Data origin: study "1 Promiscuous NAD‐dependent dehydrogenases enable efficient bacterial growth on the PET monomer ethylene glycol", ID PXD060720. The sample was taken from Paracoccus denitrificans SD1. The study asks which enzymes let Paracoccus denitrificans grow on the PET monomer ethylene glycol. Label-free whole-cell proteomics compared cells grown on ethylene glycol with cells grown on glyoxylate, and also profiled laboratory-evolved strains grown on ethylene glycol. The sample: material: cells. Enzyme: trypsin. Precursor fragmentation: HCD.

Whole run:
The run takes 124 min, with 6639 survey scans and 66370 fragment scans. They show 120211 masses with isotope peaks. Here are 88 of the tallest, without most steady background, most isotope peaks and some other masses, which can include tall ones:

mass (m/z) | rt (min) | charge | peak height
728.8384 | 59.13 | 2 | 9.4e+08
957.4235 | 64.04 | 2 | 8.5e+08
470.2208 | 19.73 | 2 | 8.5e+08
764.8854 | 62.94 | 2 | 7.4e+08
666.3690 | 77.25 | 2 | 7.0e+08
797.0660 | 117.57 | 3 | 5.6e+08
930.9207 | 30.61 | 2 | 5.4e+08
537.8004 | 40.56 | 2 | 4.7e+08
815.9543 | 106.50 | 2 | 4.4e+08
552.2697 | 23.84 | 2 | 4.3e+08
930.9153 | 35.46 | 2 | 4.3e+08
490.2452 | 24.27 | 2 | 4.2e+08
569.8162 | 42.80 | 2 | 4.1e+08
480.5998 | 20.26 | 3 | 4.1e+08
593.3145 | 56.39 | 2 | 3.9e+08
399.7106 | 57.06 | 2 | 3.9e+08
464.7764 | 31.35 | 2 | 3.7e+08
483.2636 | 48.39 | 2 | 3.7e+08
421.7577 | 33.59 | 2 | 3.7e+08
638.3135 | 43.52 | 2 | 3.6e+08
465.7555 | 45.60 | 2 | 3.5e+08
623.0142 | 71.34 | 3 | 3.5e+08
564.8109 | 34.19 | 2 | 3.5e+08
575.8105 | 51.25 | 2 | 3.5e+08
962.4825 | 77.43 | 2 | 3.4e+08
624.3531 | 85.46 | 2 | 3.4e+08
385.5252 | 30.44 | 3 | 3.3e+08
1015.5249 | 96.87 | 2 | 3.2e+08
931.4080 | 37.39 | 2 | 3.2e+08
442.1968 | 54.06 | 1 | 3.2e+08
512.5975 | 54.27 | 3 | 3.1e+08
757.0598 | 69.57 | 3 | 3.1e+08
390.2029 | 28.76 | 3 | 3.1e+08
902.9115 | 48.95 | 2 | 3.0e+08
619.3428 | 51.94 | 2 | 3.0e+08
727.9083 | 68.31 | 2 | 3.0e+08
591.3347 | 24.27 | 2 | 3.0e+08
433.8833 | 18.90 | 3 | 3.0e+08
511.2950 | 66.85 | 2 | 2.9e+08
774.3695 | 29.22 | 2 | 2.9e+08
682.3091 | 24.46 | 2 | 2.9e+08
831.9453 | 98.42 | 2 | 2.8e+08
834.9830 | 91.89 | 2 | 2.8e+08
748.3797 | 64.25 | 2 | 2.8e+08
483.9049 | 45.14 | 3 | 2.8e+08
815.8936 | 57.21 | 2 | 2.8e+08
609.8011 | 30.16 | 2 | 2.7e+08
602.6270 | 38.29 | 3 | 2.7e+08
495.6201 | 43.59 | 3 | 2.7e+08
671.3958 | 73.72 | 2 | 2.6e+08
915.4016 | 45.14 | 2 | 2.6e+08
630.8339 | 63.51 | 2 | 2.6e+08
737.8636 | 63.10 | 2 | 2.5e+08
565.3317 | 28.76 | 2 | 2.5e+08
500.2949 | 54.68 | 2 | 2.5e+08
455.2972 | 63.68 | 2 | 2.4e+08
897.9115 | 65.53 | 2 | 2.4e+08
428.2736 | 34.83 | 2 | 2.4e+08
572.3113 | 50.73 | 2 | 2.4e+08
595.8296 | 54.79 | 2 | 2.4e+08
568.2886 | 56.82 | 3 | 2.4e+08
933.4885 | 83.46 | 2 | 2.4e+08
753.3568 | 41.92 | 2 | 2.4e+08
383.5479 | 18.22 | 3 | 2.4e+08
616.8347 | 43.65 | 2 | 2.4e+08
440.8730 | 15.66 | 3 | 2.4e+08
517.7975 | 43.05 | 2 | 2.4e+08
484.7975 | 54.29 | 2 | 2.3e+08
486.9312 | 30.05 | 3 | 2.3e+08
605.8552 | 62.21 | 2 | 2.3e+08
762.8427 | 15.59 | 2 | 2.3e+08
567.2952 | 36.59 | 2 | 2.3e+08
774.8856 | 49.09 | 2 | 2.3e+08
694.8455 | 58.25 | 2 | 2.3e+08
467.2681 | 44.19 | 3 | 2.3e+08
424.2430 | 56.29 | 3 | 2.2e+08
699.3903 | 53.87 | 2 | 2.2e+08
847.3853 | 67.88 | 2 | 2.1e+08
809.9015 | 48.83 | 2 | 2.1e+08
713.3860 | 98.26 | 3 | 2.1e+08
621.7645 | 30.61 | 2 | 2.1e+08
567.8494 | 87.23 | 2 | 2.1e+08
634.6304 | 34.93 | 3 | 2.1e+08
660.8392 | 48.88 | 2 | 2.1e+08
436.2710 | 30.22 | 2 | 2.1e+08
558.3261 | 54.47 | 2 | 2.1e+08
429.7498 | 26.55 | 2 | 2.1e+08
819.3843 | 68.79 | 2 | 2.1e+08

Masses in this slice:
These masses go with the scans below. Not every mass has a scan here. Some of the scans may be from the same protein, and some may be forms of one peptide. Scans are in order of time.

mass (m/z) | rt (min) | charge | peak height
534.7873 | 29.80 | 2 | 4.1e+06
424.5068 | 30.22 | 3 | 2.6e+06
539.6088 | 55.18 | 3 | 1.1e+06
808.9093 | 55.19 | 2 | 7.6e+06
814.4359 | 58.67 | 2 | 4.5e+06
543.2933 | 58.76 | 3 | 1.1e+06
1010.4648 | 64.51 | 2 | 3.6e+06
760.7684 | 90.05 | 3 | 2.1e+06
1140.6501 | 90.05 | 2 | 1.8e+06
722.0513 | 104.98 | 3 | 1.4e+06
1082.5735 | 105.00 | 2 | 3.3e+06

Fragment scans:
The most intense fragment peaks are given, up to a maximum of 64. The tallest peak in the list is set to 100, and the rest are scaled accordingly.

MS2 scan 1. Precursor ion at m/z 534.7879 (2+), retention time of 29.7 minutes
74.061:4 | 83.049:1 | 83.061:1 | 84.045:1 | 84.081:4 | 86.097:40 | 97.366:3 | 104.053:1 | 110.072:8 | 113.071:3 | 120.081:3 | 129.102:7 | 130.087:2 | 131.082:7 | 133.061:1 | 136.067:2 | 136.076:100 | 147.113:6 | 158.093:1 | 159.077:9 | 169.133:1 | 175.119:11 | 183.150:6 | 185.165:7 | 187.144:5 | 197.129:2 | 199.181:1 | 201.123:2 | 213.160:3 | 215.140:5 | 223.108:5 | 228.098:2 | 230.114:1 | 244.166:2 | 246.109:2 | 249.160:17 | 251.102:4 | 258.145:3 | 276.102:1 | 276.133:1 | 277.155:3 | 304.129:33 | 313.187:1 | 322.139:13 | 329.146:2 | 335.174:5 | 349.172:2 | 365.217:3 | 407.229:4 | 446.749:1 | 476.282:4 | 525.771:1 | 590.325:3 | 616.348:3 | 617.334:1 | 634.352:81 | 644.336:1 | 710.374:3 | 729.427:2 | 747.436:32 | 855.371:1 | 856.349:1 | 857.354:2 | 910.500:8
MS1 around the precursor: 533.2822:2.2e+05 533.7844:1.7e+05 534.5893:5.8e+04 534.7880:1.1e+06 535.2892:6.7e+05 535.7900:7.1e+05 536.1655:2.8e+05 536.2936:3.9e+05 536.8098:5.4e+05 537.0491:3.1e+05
Leading candidate: ASYITGSTIR (confidence 0.99)
Fragment annotation:
- y1, 175.12
- y4, 476.28
- y6, 634.35
- y7, 747.44
- y8, 910.50
- b2, 159.08
- b3, 322.14
- y1-17, 158.09
- y6-18, 616.35
- y7-18, 729.43
- y7-18^2+, 365.22
- y8-18^2+, 446.75
- b3-18, 304.13
- a2, 131.08
- internal IT-28, 187.14
- internal IT-18, 197.13
- internal IT, 215.14
- internal SY-28, 223.11
- internal TGS-18, 228.10
- internal TGS, 246.11
- internal YI-28, 249.16
- internal SY, 251.10
- internal YI, 277.16
- immonium T, 74.06
- immonium L/I, 86.10
- immonium Y, 136.08

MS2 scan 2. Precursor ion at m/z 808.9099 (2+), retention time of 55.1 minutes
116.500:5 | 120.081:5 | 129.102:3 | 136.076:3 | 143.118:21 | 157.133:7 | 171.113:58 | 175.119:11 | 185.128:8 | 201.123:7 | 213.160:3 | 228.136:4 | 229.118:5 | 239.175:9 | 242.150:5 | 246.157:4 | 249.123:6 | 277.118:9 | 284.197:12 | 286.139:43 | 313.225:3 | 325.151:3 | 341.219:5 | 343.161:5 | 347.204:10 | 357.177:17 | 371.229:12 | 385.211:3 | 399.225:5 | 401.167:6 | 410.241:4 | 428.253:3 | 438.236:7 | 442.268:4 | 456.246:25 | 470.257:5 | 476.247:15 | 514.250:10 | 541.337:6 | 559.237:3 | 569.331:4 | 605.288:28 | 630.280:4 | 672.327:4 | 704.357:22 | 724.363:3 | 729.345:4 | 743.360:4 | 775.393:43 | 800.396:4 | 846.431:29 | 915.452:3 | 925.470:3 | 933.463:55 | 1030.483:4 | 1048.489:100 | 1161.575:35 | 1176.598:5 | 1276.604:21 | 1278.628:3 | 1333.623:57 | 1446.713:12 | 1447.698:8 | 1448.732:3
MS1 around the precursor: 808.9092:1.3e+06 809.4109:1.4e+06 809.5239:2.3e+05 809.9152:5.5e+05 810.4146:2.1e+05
Leading candidate: VALGDIDSAAVEETAR (confidence 0.99)
Fragment annotation:
- y1, 175.12
- y2, 246.16
- y3, 347.20
- y4, 476.25
- y5, 605.29
- y6, 704.36
- y7, 775.39
- y8, 846.43
- y9, 933.46
- y10, 1048.49
- y11, 1161.58
- y12, 1276.60
- y13, 1333.62
- y14, 1446.71
- b2, 171.11
- b3, 284.20
- b4, 341.22
- b5, 456.25
- b6, 569.33
- y9-18, 915.45
- y10-18, 1030.48
- b5-18, 438.24
- a2, 143.12
- a4, 313.23
- a5, 428.25
- a6, 541.34
- precursor-17^2+, 800.40
- internal AL-28, 157.13
- internal AL, 185.13
- internal DI-28, 201.12
- internal DI, 229.12
- internal ALG, 242.15
- internal LGD, 286.14
- internal ALGD, 357.18
- internal LGDI, 399.23
- internal GDID, 401.17

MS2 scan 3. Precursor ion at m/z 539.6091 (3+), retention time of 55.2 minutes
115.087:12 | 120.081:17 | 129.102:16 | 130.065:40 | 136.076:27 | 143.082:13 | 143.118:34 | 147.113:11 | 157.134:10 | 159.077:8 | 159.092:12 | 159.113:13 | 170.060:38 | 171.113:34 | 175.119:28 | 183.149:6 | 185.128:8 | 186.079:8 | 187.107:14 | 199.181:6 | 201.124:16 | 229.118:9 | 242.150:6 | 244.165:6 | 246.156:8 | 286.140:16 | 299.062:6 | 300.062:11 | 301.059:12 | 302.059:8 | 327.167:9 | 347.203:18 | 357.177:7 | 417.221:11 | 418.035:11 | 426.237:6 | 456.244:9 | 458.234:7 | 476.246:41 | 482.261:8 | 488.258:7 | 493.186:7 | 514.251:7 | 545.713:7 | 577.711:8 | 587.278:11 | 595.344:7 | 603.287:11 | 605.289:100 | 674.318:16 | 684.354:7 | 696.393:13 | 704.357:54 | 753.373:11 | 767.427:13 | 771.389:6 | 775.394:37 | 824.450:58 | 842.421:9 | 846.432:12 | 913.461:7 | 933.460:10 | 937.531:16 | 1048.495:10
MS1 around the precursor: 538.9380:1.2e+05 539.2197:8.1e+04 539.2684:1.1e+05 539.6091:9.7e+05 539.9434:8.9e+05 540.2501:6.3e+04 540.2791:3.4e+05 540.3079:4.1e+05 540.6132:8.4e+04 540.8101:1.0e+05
The same neutral mass as scan 2, in a different charge state and at about the same time. The peaks in common include scan 2's y3, y4, y5, y6, y7, y8, y9 and y10.
Leading candidate: VALGDIDSAAVEETAR (confidence 0.99)
Fragment annotation:
- y1, 175.12
- y2, 246.16
- y3, 347.20
- y4, 476.25
- y5, 605.29
- y6, 704.36
- y7, 775.39
- y8, 846.43
- y9, 933.46
- y10, 1048.50
- b2, 171.11
- b5, 456.24
- b7, 684.35
- b8, 771.39
- b9, 842.42
- b10, 913.46
- y4-18, 458.23
- y5-18, 587.28
- b8-18, 753.37
- a2, 143.12
- internal AL-28, 157.13
- internal SA, 159.08
- internal AL, 185.13
- internal DI-28, 201.12
- internal DI, 229.12
- internal ALG, 242.15
- internal LGD, 286.14
- internal ALGD, 357.18
Probable co-eluting peptide: AALGATLFTSK (2+, m/z 540.31): b2 143.08, y1 147.11, y4 482.26, y5 595.34, y6 696.39, y7 767.43, y8 824.45, y9 937.53

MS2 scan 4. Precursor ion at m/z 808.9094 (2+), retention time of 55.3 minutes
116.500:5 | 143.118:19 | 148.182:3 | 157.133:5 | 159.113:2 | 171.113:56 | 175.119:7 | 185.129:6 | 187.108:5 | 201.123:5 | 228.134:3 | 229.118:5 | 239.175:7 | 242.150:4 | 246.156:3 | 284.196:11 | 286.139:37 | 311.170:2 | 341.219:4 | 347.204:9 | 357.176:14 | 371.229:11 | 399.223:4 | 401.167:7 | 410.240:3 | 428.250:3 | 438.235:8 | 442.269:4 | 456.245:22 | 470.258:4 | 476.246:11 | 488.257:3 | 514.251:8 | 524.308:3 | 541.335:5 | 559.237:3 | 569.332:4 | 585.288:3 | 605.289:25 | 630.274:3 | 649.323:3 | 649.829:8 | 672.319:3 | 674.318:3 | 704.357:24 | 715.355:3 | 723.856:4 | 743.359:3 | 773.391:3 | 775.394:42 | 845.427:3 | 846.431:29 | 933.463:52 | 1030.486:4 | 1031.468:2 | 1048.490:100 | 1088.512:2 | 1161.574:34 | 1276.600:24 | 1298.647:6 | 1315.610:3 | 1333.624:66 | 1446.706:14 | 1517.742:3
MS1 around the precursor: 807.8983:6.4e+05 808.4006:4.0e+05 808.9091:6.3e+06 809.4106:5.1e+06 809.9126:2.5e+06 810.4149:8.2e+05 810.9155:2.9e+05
Same precursor as scan 2 and at about the same time. Shared peaks include scan 2's y7, y8, y9, y10, y11, y12, y13 and y14.
Leading candidate: VALGDIDSAAVEETAR (confidence 0.99)
Fragment annotation:
- y1, 175.12
- y2, 246.16
- y3, 347.20
- y4, 476.25
- y5, 605.29
- y6, 704.36
- y7, 775.39
- y8, 846.43
- y9, 933.46
- y10, 1048.49
- y11, 1161.57
- y12, 1276.60
- y13, 1333.62
- y14, 1446.71
- y14^2+, 723.86
- y15, 1517.74
- b2, 171.11
- b3, 284.20
- b4, 341.22
- b5, 456.25
- b6, 569.33
- y10-18, 1030.49
- y10-17, 1031.47
- y13-18, 1315.61
- b5-18, 438.24
- a2, 143.12
- a5, 428.25
- a6, 541.34
- internal AL-28, 157.13
- internal AL, 185.13
- internal DI-28, 201.12
- internal DI, 229.12
- internal ALG, 242.15
- internal LGD, 286.14
- internal ALGD, 357.18
- internal LGDI, 399.22
- internal GDID, 401.17

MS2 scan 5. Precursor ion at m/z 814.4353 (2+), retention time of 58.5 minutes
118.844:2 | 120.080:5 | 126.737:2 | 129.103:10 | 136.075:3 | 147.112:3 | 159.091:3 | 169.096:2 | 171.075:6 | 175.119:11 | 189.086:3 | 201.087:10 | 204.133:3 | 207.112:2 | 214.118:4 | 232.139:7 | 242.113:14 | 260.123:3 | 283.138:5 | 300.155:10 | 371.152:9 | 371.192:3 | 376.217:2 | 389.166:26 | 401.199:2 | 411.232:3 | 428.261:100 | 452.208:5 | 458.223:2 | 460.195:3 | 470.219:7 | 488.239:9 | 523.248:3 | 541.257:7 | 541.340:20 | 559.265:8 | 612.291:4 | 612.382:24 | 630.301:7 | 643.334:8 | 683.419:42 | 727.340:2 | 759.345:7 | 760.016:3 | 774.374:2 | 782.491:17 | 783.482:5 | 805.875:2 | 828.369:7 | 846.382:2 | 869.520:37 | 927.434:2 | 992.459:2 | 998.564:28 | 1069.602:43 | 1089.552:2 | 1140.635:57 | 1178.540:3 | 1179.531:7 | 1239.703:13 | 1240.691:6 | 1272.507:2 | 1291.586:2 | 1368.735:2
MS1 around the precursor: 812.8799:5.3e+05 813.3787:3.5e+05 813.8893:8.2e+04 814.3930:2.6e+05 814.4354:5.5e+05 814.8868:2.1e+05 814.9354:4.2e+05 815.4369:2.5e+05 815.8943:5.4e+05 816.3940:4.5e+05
Leading candidate: STAEVAAESVAAIPVGR (confidence 0.99)
Fragment annotation:
- y1, 175.12
- y2, 232.14
- y4, 428.26
- y5, 541.34
- y6, 612.38
- y7, 683.42
- y8, 782.49
- y9, 869.52
- y10, 998.56
- y11, 1069.60
- y12, 1140.64
- y13, 1239.70
- y14, 1368.74
- b2, 189.09
- b3, 260.12
- b4, 389.17
- b5, 488.24
- b6, 559.27
- b7, 630.30
- b8, 759.35
- b9, 846.38
- y4-17, 411.23
- b2-18, 171.08
- b3-18, 242.11
- b4-18, 371.15
- b5-18, 470.22
- b6-18, 541.26
- b7-18, 612.29
- b9-18, 828.37
- b10-18, 927.43
- internal AE, 201.09
- internal AEV, 300.16
- internal AEVA, 371.19
- internal TAEV, 401.20

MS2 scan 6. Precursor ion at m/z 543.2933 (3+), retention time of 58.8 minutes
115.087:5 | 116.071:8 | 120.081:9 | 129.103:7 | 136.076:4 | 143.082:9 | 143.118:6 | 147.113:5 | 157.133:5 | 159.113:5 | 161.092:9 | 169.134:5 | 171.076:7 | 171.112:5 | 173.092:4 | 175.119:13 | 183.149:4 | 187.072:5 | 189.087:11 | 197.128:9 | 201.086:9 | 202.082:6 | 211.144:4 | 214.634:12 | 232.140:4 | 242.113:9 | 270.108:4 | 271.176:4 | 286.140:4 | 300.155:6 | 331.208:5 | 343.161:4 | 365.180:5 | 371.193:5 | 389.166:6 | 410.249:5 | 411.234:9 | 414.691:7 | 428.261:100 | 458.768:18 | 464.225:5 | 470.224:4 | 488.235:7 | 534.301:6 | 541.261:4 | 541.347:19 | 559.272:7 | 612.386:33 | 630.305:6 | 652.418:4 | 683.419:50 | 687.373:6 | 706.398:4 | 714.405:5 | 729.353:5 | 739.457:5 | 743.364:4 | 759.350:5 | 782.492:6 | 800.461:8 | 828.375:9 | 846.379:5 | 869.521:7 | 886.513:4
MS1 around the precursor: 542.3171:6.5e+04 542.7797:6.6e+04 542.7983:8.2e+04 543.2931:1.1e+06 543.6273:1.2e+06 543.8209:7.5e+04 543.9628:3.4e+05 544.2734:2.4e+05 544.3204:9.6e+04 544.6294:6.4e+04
Same neutral mass as scan 5, at another charge and at about the same time. The peaks in common include that scan's y1, y2, y4, y5, y6, y7, y8 and y9.
Leading candidate: STAEVAAESVAAIPVGR (confidence 0.99)
Fragment annotation:
- y1, 175.12
- y2, 232.14
- y3, 331.21
- y4, 428.26
- y4^2+, 214.63
- y5, 541.35
- y5^2+, 271.18
- y6, 612.39
- y7, 683.42
- y8, 782.49
- y9, 869.52
- b2, 189.09
- b4, 389.17
- b5, 488.24
- b6, 559.27
- b7, 630.31
- b8, 759.35
- b9, 846.38
- y4-18, 410.25
- y4-17, 411.23
- b2-18, 171.08
- b3-18, 242.11
- b5-18, 470.22
- b6-18, 541.26
- b9-18, 828.38
- a2, 161.09
- internal AA-28, 115.09
- internal AA, 143.08
- internal VA-28, 143.12
- internal PV-28, 169.13
- internal VA, 171.11
- internal TA, 173.09
- internal IP-28, 183.15
- internal PV, 197.13
- internal AE, 201.09
- internal IP, 211.14
- internal AEV, 300.16
- internal AEVA, 371.19

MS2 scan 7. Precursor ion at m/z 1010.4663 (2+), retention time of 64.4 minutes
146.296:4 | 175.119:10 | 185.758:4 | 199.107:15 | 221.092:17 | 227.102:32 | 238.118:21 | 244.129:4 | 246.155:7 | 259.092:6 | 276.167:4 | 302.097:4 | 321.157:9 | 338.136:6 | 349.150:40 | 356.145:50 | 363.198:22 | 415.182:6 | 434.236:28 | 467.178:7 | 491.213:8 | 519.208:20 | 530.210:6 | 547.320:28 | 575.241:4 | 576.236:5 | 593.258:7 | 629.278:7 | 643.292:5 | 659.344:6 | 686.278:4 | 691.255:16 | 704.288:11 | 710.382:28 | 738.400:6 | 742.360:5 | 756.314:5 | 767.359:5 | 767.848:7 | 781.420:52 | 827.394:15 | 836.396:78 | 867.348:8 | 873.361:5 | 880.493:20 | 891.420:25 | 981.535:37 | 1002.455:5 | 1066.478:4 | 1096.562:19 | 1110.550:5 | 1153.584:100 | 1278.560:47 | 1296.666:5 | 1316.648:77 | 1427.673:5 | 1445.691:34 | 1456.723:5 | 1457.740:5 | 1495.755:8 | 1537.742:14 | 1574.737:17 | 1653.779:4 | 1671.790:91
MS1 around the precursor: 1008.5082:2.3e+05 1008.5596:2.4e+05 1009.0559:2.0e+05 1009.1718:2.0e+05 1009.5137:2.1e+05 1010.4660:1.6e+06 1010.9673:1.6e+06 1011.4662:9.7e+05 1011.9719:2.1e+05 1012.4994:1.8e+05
Leading candidate: YGQPEEYGDTVAYLASTR (confidence 0.99)
Fragment annotation:
- y1, 175.12
- y2, 276.17
- y3, 363.20
- y4, 434.24
- y5, 547.32
- y6, 710.38
- y7, 781.42
- y8, 880.49
- y9, 981.54
- y10, 1096.56
- y11, 1153.58
- y12, 1316.65
- y13, 1445.69
- y14, 1574.74
- y15, 1671.79
- y15^2+, 836.40
- b2, 221.09
- b3, 349.15
- b5, 575.24
- b6, 704.29
- b7, 867.35
- y13-18, 1427.67
- y15-18, 1653.78
- y15-18^2+, 827.39
- y16-18^2+, 891.42
- b6-18, 686.28
- a3, 321.16
- internal PE-28, 199.11
- internal PE, 227.10
- internal EE, 259.09
- internal PEE-18, 338.14
- internal PEE, 356.15
- internal PEEY, 519.21
- internal PEEYGD, 691.26
Probable co-eluting peptide: VDLGDEIPDYEDGELNAR (2+, m/z 1010.46): y2 246.16, b6 629.28, y6 659.34, b7 742.36, y9 1066.48, y11 1278.56

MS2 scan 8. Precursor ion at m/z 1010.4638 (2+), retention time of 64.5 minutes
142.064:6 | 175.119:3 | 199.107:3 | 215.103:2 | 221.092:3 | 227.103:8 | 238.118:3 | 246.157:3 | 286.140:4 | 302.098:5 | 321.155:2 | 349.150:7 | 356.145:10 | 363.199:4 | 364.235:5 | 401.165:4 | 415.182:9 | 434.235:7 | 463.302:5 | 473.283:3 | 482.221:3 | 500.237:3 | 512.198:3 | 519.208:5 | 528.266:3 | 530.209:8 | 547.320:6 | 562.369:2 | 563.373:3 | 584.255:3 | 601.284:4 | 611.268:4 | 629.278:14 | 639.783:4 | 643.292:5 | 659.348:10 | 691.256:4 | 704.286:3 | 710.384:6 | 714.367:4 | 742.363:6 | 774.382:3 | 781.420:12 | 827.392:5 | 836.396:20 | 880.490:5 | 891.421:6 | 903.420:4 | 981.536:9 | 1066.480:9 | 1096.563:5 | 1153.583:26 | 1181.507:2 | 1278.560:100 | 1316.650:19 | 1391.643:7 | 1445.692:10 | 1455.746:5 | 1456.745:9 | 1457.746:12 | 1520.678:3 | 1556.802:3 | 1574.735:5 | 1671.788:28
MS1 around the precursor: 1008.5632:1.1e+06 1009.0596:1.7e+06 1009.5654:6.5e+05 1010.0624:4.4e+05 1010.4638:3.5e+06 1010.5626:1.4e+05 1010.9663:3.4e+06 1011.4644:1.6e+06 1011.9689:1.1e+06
Same precursor as scan 7 and at about the same time. The peaks in common include scan 7's y9, y10, y11, y12, y13, y14, y15 and y15^2+.
Leading candidate: YGQPEEYGDTVAYLASTR (confidence 0.99)
Fragment annotation:
- y1, 175.12
- y3, 363.20
- y4, 434.24
- y5, 547.32
- y6, 710.38
- y7, 781.42
- y8, 880.49
- y9, 981.54
- y10, 1096.56
- y11, 1153.58
- y12, 1316.65
- y13, 1445.69
- y14, 1574.74
- y15, 1671.79
- y15^2+, 836.40
- b2, 221.09
- b3, 349.15
- b6, 704.29
- y15-18^2+, 827.39
- y16-18^2+, 891.42
- a3, 321.16
- internal PEE, 356.15
- internal PEEY, 519.21
- internal PEEYGD, 691.26
Probable co-eluting peptide: VDLGDEIPDYEDGELNAR (2+, m/z 1010.46): b2 215.10, y2 246.16, y4 473.28, b5 500.24, b6 629.28, y6 659.35, b7 742.36, y8 903.42, y9 1066.48, y10 1181.51, y11 1278.56, y12 1391.64, y13 1520.68

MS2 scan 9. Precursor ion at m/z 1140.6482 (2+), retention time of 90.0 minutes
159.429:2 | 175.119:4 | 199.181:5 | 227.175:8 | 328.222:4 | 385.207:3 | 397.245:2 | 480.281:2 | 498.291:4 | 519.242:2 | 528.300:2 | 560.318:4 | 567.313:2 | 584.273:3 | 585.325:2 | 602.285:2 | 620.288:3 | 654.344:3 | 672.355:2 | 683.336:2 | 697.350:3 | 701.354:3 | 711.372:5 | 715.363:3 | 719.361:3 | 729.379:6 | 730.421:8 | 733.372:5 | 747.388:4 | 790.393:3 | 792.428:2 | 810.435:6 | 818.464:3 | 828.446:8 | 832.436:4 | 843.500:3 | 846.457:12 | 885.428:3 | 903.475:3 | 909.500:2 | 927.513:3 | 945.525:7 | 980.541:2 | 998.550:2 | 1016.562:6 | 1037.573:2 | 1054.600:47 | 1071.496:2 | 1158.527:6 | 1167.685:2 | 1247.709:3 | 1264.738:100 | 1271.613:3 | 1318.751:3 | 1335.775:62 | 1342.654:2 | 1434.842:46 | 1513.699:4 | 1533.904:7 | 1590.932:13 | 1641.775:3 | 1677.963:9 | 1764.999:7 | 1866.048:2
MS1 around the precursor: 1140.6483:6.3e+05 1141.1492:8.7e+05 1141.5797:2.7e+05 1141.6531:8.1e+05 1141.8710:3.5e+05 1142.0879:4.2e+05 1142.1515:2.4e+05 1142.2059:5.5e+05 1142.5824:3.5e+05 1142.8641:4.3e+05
Leading candidate: IITSTSSGVVAPIPNLGLSNALR (confidence 0.99)
Fragment annotation:
- y1, 175.12
- y5, 560.32
- y7, 730.42
- y8, 843.50
- y10, 1054.60
- y11, 1167.69
- y12, 1264.74
- y13, 1335.78
- y14, 1434.84
- y15, 1533.90
- y16, 1590.93
- y17, 1677.96
- y18, 1765.00
- y19, 1866.05
- b2, 227.18
- b3, 328.22
- b8, 747.39
- b9, 846.46
- b10, 945.53
- b11, 1016.56
- y10-17, 1037.57
- y12-17, 1247.71
- y13-17, 1318.75
- b4-18, 397.25
- b5-18, 498.29
- b6-18, 585.33
- b7-18, 672.36
- b8-18, 729.38
- b9-18, 828.45
- b10-18, 927.51
- b11-18, 998.55
- a2, 199.18
- a9, 818.46

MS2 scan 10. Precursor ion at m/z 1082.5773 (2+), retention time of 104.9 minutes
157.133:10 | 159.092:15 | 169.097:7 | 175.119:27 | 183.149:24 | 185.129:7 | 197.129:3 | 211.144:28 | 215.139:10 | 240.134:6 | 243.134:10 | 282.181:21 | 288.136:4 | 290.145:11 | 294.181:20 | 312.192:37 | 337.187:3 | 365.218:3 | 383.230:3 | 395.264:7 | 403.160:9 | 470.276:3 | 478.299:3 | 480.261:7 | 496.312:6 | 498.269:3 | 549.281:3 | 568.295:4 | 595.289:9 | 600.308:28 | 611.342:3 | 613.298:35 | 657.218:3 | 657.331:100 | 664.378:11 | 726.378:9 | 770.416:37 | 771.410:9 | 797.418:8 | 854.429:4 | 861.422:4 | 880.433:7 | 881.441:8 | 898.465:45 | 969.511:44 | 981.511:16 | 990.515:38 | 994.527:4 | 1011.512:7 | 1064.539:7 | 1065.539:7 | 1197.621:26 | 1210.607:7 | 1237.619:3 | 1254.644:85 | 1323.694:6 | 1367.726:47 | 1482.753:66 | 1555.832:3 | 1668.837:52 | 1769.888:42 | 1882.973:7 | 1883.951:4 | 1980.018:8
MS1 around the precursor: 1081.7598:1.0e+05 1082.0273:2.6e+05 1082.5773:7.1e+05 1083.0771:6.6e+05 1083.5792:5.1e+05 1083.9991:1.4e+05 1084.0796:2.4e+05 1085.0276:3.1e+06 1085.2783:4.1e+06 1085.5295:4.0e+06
Leading candidate: ALPLTWDLGDLAQIGPNVDR (confidence 0.99)
Fragment annotation:
- y1, 175.12
- y2, 290.15
- y5, 600.31
- y6, 657.33
- y7, 770.42
- y8, 898.47
- y9, 969.51
- y11, 1197.62
- y12, 1254.64
- y13, 1367.73
- y14, 1482.75
- y15, 1668.84
- y16, 1769.89
- y17, 1882.97
- y18, 1980.02
- y18^2+, 990.52
- b2, 185.13
- b3, 282.18
- b4, 395.26
- b5, 496.31
- b7, 797.42
- y8-17, 881.44
- y12-17, 1237.62
- y18-18^2+, 981.51
- b5-18, 478.30
- b6-18, 664.38
- b10-18, 1064.54
- a2, 157.13
- internal LP-28, 183.15
- internal LT-18, 197.13
- internal LP, 211.14
- internal LT, 215.14
- internal TW, 288.14
- internal PLT-18, 294.18
- internal PLT, 312.19
- internal TWD, 403.16
- internal PLTW, 498.27
- internal PLTWD, 613.30
- internal PLTWDL, 726.38
- immonium W, 159.09
- b10-18 isotope, 1065.54

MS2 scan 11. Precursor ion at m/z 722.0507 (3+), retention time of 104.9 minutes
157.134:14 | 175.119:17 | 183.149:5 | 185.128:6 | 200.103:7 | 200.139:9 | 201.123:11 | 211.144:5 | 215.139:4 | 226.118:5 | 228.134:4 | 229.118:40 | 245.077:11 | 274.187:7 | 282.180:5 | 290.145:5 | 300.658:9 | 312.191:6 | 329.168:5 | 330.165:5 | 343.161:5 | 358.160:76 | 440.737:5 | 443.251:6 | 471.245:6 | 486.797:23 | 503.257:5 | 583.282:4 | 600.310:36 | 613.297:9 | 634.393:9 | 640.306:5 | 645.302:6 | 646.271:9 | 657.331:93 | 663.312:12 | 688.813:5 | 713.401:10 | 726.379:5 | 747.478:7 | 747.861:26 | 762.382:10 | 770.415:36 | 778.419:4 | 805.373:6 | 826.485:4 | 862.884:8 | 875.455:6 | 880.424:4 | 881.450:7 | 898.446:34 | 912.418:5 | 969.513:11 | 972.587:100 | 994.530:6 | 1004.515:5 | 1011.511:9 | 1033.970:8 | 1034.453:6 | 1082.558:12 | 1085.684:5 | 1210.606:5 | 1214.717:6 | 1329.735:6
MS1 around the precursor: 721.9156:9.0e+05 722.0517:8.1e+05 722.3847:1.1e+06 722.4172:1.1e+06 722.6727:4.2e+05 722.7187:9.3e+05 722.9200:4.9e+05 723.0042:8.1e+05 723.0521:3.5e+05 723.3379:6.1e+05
The same neutral mass as scan 10, in a different charge state and at about the same time. Recurring here: scan 10's b2, b3, y1, y2, y5, y6, y7 and y9.
Leading candidate: ALPLTWDLGDLAQIGPNVDR (confidence 0.99)
Fragment annotation:
- y1, 175.12
- y2, 290.15
- y4, 503.26
- y5, 600.31
- y5^2+, 300.66
- y6, 657.33
- y6^2+, 329.17
- y7, 770.42
- y9, 969.51
- b2, 185.13
- b3, 282.18
- b10, 1082.56
- y5-17, 583.28
- y6-17, 640.31
- y8-17, 881.45
- y8-18^2+, 440.74
- a2, 157.13
- internal PLT, 312.19
- internal PLTWD, 613.30
- internal PLTWDL, 726.38

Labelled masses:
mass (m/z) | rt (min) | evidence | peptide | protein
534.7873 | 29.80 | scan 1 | ASYITGSTIR | Short-chain dehydrogenase/reductase SDR (A1B7J6)
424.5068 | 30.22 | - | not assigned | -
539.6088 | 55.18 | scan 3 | VALGDIDSAAVEETAR | Short-chain dehydrogenase/reductase SDR (A1B7J6)
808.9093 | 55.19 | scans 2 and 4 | VALGDIDSAAVEETAR | Short-chain dehydrogenase/reductase SDR (A1B7J6)
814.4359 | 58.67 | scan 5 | STAEVAAESVAAIPVGR | Short-chain dehydrogenase/reductase SDR (A1B7J6)
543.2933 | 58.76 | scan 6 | STAEVAAESVAAIPVGR | Short-chain dehydrogenase/reductase SDR (A1B7J6)
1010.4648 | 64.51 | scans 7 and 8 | YGQPEEYGDTVAYLASTR | Short-chain dehydrogenase/reductase SDR (A1B7J6)
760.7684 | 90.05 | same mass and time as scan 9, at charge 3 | IITSTSSGVVAPIPNLGLSNALR | Short-chain dehydrogenase/reductase SDR (A1B7J6)
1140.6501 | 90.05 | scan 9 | IITSTSSGVVAPIPNLGLSNALR | Short-chain dehydrogenase/reductase SDR (A1B7J6)
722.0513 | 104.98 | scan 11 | ALPLTWDLGDLAQIGPNVDR | Short-chain dehydrogenase/reductase SDR (A1B7J6)
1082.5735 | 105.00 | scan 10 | ALPLTWDLGDLAQIGPNVDR | Short-chain dehydrogenase/reductase SDR (A1B7J6)

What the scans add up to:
- Scans 1, 2, 3, 4, 5, 6, 7, 8, 9, 10 and 11: 6 peptides of Short-chain dehydrogenase/reductase SDR (Pden_3419, A1B7J6). These scans cover residues 34-49, 58-77, 138-160 and 208-252 of its 261 residues.